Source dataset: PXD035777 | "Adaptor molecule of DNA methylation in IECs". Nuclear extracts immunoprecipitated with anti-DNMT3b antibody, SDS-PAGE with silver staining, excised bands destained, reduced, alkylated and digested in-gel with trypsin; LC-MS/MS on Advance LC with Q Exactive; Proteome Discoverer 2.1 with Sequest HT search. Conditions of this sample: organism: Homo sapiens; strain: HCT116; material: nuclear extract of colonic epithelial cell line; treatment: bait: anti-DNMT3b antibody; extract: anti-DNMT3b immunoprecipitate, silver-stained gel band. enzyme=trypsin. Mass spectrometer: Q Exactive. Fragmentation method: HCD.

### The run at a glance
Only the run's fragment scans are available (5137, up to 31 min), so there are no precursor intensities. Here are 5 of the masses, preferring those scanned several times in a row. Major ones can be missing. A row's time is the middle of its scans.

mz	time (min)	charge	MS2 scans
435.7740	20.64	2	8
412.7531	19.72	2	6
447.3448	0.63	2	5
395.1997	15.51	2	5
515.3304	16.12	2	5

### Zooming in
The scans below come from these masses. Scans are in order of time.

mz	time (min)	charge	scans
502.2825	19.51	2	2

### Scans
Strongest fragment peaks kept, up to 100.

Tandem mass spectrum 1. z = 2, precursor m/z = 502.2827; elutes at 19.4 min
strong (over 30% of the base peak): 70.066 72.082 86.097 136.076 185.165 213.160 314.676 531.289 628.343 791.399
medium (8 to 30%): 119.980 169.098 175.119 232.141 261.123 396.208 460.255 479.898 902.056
Fragment matches:
| m/z | ion |
|---|---|
| 175.119 | y1 |
| 232.141 | y2 |
| 628.343 | y6 |
| 314.676 | y6(2+) |
| 791.399 | y7 |
| 396.208 | y7(2+) |
| 213.160 | b2 |
| 185.165 | a2 |
| 70.066 | imm(P) |
| 72.082 | imm(V) |
| 86.097 | imm(L/I) |
| 136.076 | imm(Y) |
Candidate: VLYGPLEGR (0.85) / VLYPGLEGR (0.10)

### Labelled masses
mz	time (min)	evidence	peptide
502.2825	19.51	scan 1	VLYGPLEGR